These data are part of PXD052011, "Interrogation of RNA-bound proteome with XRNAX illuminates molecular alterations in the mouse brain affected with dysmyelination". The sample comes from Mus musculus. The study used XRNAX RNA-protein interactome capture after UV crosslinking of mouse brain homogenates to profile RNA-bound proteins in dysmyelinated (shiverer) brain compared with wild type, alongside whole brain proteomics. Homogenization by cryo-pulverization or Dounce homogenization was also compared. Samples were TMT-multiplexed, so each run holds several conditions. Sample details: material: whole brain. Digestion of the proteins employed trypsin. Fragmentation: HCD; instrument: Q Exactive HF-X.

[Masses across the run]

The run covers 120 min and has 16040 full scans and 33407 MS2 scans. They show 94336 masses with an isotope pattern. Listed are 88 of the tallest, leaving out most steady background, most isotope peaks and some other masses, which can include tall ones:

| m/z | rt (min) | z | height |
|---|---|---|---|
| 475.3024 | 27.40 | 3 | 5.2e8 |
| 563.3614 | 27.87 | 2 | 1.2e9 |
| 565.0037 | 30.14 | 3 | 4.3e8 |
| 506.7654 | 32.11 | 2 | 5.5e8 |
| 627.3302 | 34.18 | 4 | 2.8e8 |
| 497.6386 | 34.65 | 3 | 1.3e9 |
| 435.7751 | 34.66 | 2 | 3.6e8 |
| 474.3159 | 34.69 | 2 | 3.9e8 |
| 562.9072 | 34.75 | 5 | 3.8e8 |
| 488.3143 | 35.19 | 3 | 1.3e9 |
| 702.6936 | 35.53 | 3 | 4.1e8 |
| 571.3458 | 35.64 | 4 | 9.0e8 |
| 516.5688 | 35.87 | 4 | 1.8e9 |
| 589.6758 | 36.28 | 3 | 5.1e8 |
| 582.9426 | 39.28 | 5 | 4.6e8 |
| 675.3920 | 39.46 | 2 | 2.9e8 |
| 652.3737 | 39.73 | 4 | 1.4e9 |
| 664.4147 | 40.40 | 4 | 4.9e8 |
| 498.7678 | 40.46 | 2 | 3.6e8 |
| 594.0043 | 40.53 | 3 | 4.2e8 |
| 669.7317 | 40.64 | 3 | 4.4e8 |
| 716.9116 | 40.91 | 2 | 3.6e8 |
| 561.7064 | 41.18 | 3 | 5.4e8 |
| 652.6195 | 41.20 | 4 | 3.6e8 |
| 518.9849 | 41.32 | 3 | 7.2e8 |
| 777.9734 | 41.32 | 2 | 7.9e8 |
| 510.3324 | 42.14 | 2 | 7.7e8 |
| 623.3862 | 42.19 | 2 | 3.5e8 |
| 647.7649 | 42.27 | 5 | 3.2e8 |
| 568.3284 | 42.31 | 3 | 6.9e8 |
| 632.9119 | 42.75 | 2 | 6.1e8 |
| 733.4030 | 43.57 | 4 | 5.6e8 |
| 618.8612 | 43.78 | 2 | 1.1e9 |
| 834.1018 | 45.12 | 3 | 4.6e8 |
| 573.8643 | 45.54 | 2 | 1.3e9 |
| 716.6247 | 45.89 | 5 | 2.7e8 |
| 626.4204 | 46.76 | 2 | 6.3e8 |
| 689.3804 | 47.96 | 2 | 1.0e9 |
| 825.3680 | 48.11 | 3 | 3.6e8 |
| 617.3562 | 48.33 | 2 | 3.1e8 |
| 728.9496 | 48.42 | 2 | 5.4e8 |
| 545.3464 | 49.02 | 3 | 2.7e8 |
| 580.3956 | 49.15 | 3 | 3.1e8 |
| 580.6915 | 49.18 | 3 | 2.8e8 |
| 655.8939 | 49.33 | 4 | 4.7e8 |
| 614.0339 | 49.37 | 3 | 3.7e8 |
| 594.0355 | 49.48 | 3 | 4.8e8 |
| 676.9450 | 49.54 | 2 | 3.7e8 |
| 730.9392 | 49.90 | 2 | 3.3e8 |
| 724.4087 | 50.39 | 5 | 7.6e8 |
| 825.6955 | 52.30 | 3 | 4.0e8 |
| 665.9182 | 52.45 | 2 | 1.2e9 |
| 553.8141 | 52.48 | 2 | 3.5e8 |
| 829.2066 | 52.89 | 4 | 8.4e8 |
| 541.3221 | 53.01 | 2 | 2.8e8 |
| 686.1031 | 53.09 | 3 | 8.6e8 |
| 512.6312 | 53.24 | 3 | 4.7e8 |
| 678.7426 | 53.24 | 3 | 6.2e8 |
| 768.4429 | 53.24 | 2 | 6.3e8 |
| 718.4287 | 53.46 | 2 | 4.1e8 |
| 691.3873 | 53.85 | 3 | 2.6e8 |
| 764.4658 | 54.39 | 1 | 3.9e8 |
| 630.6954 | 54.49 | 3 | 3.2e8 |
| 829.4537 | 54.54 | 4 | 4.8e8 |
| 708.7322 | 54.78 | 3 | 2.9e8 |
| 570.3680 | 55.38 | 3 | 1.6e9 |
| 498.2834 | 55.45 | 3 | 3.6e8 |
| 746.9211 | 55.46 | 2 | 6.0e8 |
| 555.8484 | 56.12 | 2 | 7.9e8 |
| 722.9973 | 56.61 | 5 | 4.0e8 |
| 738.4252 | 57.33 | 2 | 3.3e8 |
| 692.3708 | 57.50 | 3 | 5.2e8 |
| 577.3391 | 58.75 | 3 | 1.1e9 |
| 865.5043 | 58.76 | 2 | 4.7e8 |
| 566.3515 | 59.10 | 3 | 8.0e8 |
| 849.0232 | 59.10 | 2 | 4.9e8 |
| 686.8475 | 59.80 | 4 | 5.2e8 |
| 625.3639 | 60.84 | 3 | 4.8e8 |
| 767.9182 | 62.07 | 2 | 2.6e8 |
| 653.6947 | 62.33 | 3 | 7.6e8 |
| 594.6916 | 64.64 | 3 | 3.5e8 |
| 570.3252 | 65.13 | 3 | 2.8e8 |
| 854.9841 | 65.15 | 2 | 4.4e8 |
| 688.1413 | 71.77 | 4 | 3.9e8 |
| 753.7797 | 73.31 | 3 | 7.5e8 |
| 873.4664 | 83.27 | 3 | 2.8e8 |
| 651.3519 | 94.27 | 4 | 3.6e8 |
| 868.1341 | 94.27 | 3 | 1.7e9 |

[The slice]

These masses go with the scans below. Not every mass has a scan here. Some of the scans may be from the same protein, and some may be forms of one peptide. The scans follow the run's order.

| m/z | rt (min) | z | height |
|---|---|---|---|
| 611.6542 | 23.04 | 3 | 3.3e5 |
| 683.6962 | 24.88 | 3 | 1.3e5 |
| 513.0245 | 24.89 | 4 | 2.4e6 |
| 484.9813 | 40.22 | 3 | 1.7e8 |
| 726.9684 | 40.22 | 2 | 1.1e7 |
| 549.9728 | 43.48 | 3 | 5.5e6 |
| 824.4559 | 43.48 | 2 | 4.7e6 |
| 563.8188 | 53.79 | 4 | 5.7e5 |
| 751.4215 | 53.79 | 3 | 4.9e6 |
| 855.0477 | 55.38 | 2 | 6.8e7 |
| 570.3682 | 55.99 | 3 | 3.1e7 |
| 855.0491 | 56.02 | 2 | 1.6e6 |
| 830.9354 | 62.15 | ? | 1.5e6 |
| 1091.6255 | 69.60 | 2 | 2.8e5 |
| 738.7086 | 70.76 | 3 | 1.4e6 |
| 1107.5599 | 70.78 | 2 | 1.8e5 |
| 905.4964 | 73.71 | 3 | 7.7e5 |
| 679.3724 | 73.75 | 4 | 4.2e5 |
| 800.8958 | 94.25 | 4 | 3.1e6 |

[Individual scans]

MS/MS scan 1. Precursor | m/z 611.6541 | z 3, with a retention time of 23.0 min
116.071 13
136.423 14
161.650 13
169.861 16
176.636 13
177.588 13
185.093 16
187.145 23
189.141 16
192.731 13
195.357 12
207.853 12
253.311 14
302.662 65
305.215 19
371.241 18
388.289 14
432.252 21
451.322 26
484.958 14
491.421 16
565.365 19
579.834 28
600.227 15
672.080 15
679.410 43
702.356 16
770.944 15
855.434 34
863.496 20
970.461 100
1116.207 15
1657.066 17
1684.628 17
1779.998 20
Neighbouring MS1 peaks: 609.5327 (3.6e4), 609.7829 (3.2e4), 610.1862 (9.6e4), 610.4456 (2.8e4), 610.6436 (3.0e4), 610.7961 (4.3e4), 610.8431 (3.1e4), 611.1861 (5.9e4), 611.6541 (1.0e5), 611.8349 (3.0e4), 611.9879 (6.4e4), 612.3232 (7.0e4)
Putative peptide: ITRPGNTDDPSGGNK[TMTpro] 90%
From: Heterogeneous nuclear ribonucleoprotein L-like (Hnrnpll, Q921F4)
Explained peaks:
185.093  int PS
187.145  a2
305.215  whole tag
371.241  b3
432.252  y6^2
451.322  y1
565.365  y2
600.227  int PGNTDD
679.410  y4
855.434  b8
863.496  y6
970.461  b9

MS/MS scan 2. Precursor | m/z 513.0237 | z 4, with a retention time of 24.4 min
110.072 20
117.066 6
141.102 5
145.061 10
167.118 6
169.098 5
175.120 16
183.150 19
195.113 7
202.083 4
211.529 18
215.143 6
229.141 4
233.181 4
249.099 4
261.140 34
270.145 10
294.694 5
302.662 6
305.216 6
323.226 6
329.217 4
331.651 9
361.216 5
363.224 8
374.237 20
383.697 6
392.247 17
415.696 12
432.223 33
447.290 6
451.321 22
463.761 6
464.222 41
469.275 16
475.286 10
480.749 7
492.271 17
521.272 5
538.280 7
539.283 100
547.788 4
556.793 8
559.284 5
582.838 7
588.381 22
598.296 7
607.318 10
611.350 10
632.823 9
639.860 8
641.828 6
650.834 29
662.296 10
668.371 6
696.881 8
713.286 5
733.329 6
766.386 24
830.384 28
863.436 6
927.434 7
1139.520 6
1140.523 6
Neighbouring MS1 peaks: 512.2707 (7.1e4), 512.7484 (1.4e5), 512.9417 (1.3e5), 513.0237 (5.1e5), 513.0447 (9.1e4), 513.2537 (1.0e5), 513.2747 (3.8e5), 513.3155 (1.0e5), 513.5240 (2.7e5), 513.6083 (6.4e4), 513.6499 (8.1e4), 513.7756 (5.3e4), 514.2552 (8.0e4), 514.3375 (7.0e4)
Putative peptide: [TMTpro]-SM[Oxidation]PLSTEGGGSHHK[TMTpro] 99%
From: Heterogeneous nuclear ribonucleoprotein L-like (Hnrnpll, Q921F4)
Explained peaks:
110.072  Imm-H
202.083  int GGS
294.694  y2^2
305.216  whole tag
363.224  y3^2
392.247  b1
451.321  y1
463.761  y6^2
475.286  b2-64
492.271  y7^2
521.272  b2-18
539.283  b2
547.788  y8-18^2
556.793  y8^2
588.381  y2
607.318  y9^2
641.828  y10-18^2
650.834  y10^2

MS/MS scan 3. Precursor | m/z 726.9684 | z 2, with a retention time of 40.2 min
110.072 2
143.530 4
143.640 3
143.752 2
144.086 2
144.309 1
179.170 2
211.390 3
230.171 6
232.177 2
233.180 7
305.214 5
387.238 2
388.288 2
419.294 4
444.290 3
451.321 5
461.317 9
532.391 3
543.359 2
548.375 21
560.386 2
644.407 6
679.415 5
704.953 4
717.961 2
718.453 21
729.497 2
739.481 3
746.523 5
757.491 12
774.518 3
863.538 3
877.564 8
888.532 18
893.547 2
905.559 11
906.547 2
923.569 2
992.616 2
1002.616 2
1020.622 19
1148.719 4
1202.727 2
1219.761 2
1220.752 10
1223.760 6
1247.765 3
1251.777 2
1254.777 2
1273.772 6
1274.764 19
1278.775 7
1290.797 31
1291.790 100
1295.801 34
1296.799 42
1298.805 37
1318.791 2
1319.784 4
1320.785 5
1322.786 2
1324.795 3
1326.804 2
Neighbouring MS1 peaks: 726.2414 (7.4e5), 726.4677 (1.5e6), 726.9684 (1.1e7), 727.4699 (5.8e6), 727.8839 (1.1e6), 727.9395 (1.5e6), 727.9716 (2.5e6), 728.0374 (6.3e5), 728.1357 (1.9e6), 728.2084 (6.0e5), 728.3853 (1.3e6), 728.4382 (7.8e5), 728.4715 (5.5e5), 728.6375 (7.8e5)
Putative peptide: [TMTpro]-RVTIMPK[TMTpro] 99%
From: Histone H3.3 (H3-3a, P84244) (or a close relative)
Explained peaks:
305.214  whole tag
451.321  y1
461.317  b1
532.391  a2
543.359  b2-17
548.375  y2
560.386  b2
644.407  b3-17
679.415  y3
717.961  parent-18^2
718.453  parent-17^2
746.523  a4
757.491  b4-17
774.518  b4
877.564  a5
888.532  b5-17
893.547  y5
905.559  b5
992.616  y6
1002.616  b6

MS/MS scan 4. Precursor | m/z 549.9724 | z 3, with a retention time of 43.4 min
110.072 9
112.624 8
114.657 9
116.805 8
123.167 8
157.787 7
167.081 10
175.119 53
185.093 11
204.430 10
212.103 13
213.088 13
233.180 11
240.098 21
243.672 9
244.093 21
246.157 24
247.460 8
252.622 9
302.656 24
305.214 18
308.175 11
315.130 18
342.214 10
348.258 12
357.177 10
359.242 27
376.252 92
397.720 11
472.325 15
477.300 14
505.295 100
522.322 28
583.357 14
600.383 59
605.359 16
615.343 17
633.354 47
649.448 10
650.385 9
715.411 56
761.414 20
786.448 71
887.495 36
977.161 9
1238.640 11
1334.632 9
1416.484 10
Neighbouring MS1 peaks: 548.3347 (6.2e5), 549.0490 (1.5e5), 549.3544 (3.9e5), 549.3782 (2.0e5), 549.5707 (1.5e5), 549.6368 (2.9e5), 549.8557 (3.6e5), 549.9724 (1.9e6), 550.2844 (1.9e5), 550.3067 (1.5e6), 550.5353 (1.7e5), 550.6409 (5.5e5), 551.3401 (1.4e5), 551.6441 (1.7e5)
Putative peptide: [TMTpro]-AEQQTADQLLAR 99%
From: Laminin subunit gamma-1 (Lamc1, P02468)
Explained peaks:
175.119  y1
244.093  int DQ
246.157  y2
305.214  whole tag
315.130  int ADQ
342.214  y3-17
348.258  a1
357.177  int DQL
359.242  y3
376.252  b1
472.325  y4
477.300  a2
505.295  b2
583.357  y5-17
600.383  y5
605.359  a3
615.343  b3-18
633.354  b3
715.411  y6
761.414  b4
786.448  y7
887.495  y8

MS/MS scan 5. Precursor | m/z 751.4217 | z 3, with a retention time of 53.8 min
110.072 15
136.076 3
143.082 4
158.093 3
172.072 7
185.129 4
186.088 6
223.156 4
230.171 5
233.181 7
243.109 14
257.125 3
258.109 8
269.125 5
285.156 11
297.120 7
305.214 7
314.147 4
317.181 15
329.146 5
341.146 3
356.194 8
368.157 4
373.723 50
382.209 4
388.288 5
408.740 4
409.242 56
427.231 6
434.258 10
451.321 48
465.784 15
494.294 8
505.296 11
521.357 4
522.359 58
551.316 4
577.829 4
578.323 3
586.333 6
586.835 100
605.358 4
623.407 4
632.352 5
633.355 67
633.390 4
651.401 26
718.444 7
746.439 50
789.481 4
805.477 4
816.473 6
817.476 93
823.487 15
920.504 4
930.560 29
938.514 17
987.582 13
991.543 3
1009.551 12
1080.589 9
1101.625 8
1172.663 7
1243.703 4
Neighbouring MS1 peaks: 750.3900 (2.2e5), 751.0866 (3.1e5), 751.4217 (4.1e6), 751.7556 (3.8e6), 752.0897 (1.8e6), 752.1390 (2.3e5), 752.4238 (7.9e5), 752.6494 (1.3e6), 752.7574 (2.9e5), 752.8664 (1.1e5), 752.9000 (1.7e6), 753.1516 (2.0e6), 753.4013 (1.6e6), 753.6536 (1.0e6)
Putative peptide: [TMTpro]-EAQLALGNAAADATEAK[TMTpro] 99%
From: Laminin subunit gamma-1 (Lamc1, P02468)
Explained peaks:
143.082  int AA
158.093  int NA-28
172.072  int GN
185.129  int LA
186.088  int NA
243.109  int GNA
257.125  int NAA
258.109  int AAD
285.156  int LGN
305.214  whole tag
314.147  int GNAA
329.146  int AAAD
356.194  int ALGN
434.258  b1
451.321  y1
505.296  b2
522.359  y2
605.358  a3
633.355  b3
633.390  y3-18
651.401  y3
718.444  a4
746.439  b4
789.481  a5
805.477  y5-18
817.476  b5
823.487  y5
920.504  y6-18
930.560  b6
938.514  y6
987.582  b7
991.543  y7-18
1009.551  y7
1080.589  y8
1101.625  b8
1172.663  b9
1243.703  b10

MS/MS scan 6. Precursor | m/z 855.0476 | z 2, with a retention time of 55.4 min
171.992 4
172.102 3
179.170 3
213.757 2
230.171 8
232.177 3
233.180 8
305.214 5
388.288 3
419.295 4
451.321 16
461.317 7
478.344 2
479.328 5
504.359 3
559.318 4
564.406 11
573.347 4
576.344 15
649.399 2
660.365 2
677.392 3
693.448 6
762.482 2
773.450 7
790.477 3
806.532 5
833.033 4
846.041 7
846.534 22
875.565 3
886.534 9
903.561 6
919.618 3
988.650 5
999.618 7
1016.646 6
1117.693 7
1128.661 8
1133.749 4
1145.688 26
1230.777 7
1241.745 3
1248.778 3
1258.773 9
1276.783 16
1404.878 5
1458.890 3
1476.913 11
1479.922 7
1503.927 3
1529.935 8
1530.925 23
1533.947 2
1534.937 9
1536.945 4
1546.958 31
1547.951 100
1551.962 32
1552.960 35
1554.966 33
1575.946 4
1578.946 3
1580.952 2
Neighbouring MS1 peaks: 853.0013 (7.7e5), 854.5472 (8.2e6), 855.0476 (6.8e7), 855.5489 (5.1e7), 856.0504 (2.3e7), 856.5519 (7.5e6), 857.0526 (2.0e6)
Putative peptide: [TMTpro]-SRLELLELK[TMTpro] 75%; else [TMTpro]-RSLELLELK[TMTpro] 20%
The peaks leave doubt about the order of one residue pair.
From: SH3 domain-containing protein 21 (Sh3d21, Q7TSG5), if the peptide is right
Explained peaks for the leading candidate:
305.214  whole tag
451.321  y1
564.406  y2
573.347  b7^2
693.448  y3
762.482  a4
773.450  b4-17
790.477  b4
806.532  y4
846.041  parent-18^2
846.534  parent-17^2
875.565  a5
886.534  b5-17
903.561  b5
919.618  y5
988.650  a6
999.618  b6-17
1016.646  b6
1117.693  a7
1128.661  b7-17
1145.688  b7
1230.777  a8
1241.745  b8-17
1258.773  b8

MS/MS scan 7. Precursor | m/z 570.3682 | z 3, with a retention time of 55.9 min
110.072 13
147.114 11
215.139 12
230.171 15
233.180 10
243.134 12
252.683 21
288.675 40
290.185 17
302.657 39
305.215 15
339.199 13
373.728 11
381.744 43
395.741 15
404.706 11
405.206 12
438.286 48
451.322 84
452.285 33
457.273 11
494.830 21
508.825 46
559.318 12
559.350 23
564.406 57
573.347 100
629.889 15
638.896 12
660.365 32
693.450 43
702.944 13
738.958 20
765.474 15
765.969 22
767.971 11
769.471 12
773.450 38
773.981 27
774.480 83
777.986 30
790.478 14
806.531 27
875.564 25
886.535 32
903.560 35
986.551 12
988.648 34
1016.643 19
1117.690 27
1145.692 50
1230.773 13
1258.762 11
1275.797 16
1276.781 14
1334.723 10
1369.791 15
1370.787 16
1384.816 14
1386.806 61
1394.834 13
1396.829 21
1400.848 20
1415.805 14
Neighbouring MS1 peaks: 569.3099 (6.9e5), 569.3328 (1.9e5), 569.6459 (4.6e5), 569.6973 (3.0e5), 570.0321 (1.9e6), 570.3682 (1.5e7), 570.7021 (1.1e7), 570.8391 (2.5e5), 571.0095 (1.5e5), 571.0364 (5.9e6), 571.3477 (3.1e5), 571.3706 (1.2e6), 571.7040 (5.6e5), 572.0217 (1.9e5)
Putative peptide: [TMTpro]-SRLELLELK[TMTpro] 95%
From: SH3 domain-containing protein 21 (Sh3d21, Q7TSG5)
Explained peaks:
305.215  whole tag
395.741  b4^2
451.322  y1
452.285  b5^2
508.825  b6^2
564.406  y2
573.347  b7^2
629.889  b8^2
693.450  y3
773.450  b4-17
790.478  b4
806.531  y4
875.564  a5
886.535  b5-17
903.560  b5
988.648  a6
1016.643  b6
1117.690  a7
1145.692  b7
1230.773  a8
1258.762  b8

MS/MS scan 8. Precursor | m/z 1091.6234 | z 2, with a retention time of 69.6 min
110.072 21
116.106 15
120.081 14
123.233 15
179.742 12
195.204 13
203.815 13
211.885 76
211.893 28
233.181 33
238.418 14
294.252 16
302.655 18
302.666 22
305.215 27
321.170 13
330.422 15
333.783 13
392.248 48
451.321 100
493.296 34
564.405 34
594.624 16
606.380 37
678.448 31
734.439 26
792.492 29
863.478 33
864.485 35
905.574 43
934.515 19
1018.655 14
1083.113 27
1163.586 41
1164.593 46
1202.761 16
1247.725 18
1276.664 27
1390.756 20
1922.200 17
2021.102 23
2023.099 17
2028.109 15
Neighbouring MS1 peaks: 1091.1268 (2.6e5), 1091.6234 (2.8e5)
Putative peptide: [TMTpro]-STLQEANDILNNLK[TMTpro] via the M+1 peak 99%
From: Laminin subunit gamma-1 (Lamc1, P02468)
Explained peaks:
305.215  whole tag
392.248  b1
451.321  y1
493.296  b2
564.405  y2
606.380  b3
678.448  y3
734.439  b4
792.492  y4
863.478  b5
864.485  b5 M+1
905.574  y5
934.515  b6
1018.655  y6
1163.586  b8
1164.593  b8 M+1
1247.725  y8
1276.664  b9

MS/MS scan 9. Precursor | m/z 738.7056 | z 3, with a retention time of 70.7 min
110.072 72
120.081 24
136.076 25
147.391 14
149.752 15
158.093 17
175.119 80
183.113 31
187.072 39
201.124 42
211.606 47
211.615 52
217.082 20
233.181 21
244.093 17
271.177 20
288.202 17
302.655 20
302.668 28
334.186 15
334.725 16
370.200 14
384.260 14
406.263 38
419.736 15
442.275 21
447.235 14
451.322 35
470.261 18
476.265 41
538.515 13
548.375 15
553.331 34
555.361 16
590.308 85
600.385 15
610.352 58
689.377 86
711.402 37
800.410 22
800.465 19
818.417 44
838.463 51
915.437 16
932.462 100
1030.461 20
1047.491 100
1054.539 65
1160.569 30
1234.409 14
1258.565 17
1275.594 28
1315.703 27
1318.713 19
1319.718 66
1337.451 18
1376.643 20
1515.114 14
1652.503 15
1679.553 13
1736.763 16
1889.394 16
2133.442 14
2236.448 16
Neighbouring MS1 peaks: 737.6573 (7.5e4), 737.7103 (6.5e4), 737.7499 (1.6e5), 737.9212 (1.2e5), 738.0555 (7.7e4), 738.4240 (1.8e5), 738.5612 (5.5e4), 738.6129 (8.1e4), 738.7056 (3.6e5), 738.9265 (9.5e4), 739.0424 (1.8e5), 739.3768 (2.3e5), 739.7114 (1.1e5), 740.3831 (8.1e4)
Putative peptide: [TMTpro]-TFGEVTDLDNEVNGMLR 99%
From: Laminin subunit gamma-1 (Lamc1, P02468)
Explained peaks:
120.081  Imm-F
158.093  y1-17
175.119  y1
183.113  int VT-18
187.072  int GE
201.124  int VT
217.082  int TD
244.093  int NE
271.177  y2-17
288.202  y2
406.263  b1
476.265  y4
553.331  b2
590.308  y5
610.352  b3
689.377  y6
800.410  y7-18
818.417  y7
838.463  b5
915.437  y8-17
932.462  y8
1030.461  y9-17
1047.491  y9
1054.539  b7
1160.569  y10
1258.565  y11-17
1275.594  y11
1376.643  y12

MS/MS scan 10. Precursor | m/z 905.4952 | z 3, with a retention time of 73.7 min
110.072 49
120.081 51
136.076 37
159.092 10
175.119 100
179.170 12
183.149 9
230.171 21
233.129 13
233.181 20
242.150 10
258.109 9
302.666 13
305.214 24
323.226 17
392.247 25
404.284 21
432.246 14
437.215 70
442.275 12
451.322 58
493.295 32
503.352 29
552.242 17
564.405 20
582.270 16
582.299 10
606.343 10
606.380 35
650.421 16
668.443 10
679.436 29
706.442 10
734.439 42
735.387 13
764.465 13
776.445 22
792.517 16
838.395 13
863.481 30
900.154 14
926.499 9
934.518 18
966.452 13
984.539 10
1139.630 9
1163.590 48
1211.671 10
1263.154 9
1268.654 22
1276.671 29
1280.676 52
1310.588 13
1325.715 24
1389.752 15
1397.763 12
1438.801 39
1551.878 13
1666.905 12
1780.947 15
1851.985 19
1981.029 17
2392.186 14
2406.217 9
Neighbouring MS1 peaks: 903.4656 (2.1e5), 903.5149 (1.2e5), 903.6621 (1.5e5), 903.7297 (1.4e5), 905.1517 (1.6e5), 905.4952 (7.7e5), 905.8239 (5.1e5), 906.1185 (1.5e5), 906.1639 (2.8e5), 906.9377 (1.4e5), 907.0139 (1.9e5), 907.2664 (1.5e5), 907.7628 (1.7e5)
Putative peptide: [TMTpro]-STLQEANDILNNLK[TMTpro]DFDR 99%
From: Laminin subunit gamma-1 (Lamc1, P02468)
Explained peaks:
120.081  Imm-F
175.119  y1
242.150  int LQ
258.109  int QE
305.214  whole tag
392.247  b1
437.215  y3
493.295  b2
552.242  y4
606.343  y7^2
606.380  b3
706.442  a4
734.439  b4
776.445  y10^2
863.481  b5
926.499  y13^2
934.518  b6
984.539  y5
1139.630  b15^2
1163.590  b8
1211.671  y7
1276.671  b9
1325.715  y8
1389.752  b10
1438.801  y9
1551.878  y10
1666.905  y11
1780.947  y12
1851.985  y13
1981.029  y14

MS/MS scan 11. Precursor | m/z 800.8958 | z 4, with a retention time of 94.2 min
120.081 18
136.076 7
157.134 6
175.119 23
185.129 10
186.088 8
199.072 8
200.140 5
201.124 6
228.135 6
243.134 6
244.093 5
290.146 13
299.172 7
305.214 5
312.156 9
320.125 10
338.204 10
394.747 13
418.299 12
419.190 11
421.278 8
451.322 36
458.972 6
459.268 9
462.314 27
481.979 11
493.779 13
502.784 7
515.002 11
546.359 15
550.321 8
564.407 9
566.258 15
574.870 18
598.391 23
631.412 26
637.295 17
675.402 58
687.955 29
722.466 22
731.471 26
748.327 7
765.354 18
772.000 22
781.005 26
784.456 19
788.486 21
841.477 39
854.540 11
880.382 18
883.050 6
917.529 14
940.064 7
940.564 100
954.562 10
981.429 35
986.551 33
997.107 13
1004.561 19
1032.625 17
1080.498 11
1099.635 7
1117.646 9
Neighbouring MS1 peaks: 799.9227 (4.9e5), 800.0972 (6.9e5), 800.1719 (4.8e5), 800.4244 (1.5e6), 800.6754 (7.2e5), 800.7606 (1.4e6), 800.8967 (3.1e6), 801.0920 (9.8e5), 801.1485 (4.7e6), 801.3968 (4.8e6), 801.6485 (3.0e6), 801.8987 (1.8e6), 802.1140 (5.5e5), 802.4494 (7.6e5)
Putative peptide: [TMTpro]-LQELESLIANLGTGDDM[Oxidation]VTDQAFEDR 99%
From: Laminin subunit gamma-1 (Lamc1, P02468)
Explained peaks:
120.081  Imm-F
175.119  y1
290.146  y2
299.172  int IAN
305.214  whole tag
418.299  b1
419.190  y3
546.359  b2
566.258  y4
637.295  y5
675.402  b3
748.327  y6-17
765.354  y6
788.486  b4
880.382  y7
917.529  b5
981.429  y8
986.551  b6-18
1004.561  b6
1080.498  y9
1099.635  b7-18
1117.646  b7

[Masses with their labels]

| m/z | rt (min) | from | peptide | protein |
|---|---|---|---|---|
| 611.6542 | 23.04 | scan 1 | ITRPGNTDDPSGGNK[TMTpro] | Hnrnpll |
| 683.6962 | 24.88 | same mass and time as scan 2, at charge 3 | [TMTpro]-SM[Oxidation]PLSTEGGGSHHK[TMTpro] | Hnrnpll |
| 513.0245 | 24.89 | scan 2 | [TMTpro]-SM[Oxidation]PLSTEGGGSHHK[TMTpro] | Hnrnpll |
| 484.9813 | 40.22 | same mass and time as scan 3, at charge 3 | [TMTpro]-RVTIMPK[TMTpro] | H3-3a (or a close relative) |
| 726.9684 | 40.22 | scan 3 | [TMTpro]-RVTIMPK[TMTpro] | H3-3a (or a close relative) |
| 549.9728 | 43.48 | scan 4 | [TMTpro]-AEQQTADQLLAR | Lamc1 |
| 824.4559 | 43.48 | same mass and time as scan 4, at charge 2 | [TMTpro]-AEQQTADQLLAR | Lamc1 |
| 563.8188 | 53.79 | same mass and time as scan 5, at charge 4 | [TMTpro]-EAQLALGNAAADATEAK[TMTpro] | Lamc1 |
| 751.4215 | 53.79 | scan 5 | [TMTpro]-EAQLALGNAAADATEAK[TMTpro] | Lamc1 |
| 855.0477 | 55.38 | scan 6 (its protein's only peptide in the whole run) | [TMTpro]-SRLELLELK[TMTpro] (uncertain) | Sh3d21, if the peptide is right (rests on one peptide) |
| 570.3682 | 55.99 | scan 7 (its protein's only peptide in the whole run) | [TMTpro]-SRLELLELK[TMTpro] | Sh3d21 (rests on one peptide) |
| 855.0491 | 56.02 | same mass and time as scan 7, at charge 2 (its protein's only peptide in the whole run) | [TMTpro]-SRLELLELK[TMTpro] | Sh3d21 (rests on one peptide) |
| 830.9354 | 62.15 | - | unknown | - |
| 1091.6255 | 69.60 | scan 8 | [TMTpro]-STLQEANDILNNLK[TMTpro] via the M+1 peak | Lamc1 |
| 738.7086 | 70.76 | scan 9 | [TMTpro]-TFGEVTDLDNEVNGMLR | Lamc1 |
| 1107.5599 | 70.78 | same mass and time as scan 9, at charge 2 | [TMTpro]-TFGEVTDLDNEVNGMLR | Lamc1 |
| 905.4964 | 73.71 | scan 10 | [TMTpro]-STLQEANDILNNLK[TMTpro]DFDR | Lamc1 |
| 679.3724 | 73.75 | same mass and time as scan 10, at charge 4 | [TMTpro]-STLQEANDILNNLK[TMTpro]DFDR | Lamc1 |
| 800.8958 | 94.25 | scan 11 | [TMTpro]-LQELESLIANLGTGDDM[Oxidation]VTDQAFEDR | Lamc1 |

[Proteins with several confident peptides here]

- Scans 1 and 2: 2 peptides of Heterogeneous nuclear ribonucleoprotein L-like (Hnrnpll, Q921F4). These scans cover residues 107-120 and 202-216 of its 591 residues.
- Scans 4, 5, 8, 9, 10 and 11: 6 peptides of Laminin subunit gamma-1 (Lamc1, P02468). These scans cover residues 1047-1072, 1328-1339, 1356-1373, 1405-1421 and 1448-1464 of its 1607 residues.